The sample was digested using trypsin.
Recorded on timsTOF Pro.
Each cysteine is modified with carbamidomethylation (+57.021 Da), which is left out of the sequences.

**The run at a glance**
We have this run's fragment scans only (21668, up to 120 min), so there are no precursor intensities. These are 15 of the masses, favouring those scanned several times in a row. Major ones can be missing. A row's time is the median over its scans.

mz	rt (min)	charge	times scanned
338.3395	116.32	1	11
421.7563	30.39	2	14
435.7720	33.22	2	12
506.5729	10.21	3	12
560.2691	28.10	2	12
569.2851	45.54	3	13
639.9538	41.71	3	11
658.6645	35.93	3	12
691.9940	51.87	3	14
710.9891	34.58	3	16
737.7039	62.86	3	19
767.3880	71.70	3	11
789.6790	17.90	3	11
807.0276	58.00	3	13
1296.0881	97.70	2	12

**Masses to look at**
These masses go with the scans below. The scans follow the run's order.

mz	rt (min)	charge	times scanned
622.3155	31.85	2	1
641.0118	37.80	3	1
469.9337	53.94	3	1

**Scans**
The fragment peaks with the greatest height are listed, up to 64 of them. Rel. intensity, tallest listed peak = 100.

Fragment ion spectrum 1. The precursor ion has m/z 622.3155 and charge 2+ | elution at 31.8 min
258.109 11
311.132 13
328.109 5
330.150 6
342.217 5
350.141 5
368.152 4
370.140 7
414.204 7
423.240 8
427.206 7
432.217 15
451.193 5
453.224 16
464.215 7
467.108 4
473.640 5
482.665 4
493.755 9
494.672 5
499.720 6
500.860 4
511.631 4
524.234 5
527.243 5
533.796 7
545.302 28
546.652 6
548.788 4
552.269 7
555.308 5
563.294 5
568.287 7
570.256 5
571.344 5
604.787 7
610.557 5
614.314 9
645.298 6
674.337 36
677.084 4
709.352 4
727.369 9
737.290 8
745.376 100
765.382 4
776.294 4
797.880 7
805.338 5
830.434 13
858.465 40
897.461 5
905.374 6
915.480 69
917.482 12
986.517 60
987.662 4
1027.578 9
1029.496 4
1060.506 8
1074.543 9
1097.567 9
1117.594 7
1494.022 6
Ions assigned:
- 432.22: y3
- 545.30: y4
- 674.34: y5
- 745.38: y6
- 858.47: y7
- 915.48: y8
- 986.52: y9
- 493.76: y9^2+
- 258.11: b2
- 414.20: y3-H2O
- 727.37: y6-H2O
- 897.46: y8-H2O
- 1097.57: y10-NH3
- 548.79: y10-H2O^2+
- 311.13: b3-H2O
- 368.15: b4-H2O
- 552.27: b6-H2O
Match: EQAGIAELQER
Confidence in the match: almost certain
Alternative assignments: none in contention

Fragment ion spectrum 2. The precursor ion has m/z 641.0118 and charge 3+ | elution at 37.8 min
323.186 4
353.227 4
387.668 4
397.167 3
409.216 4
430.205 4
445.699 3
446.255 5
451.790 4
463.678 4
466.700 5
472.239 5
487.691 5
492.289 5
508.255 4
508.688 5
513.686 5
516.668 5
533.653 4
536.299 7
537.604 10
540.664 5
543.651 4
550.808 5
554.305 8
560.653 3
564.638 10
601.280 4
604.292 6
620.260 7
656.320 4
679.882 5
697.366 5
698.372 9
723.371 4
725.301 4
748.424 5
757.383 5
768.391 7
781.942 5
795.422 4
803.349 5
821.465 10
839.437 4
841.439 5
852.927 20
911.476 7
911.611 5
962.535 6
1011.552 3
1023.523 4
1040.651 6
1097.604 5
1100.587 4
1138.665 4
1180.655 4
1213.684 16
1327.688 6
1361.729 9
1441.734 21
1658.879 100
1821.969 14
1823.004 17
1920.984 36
Ions assigned:
- 697.37: y6
- 768.39: y7
- 839.44: y8
- 1658.88: y16
- 1821.97: y17
- 911.48: y17^2+
- 1011.55: b9
- 1361.73: b13
- 795.42: b15^2+
- 723.37: y14-NH3^2+
- 353.23: int PVR
Match: VYPVRPEVAAAAHIDNAK
Confidence in the match: highly likely
Alternative assignments: none in contention

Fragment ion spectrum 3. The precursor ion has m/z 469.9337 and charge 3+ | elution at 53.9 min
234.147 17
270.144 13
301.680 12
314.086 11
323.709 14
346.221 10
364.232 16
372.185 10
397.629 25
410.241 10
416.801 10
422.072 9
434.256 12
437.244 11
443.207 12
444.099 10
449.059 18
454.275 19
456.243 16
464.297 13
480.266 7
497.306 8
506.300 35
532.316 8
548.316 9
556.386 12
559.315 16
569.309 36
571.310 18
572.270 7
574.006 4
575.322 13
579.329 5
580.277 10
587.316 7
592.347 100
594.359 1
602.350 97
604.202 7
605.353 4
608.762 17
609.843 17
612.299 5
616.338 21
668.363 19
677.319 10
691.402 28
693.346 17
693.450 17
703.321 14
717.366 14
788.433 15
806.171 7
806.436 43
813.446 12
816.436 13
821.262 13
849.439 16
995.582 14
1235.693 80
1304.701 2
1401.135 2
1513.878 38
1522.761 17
Ions assigned:
- 234.15: y2
- 434.26: y4
- 602.35: y6
- 301.68: y6^2+
- 717.37: y7
- 816.44: y8
- 364.23: b3
- 592.35: b5
- 691.40: b6
- 806.44: b7
- 346.22: b3-H2O
- 788.43: b7-H2O
- 456.24: int PASIS
Match: IIHIDVDPASISK
Confidence in the match: almost certain
Alternative assignments: none in contention

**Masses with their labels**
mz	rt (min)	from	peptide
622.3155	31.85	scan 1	EQAGIAELQER
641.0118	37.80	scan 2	VYPVRPEVAAAAHIDNAK
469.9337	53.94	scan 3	IIHIDVDPASISK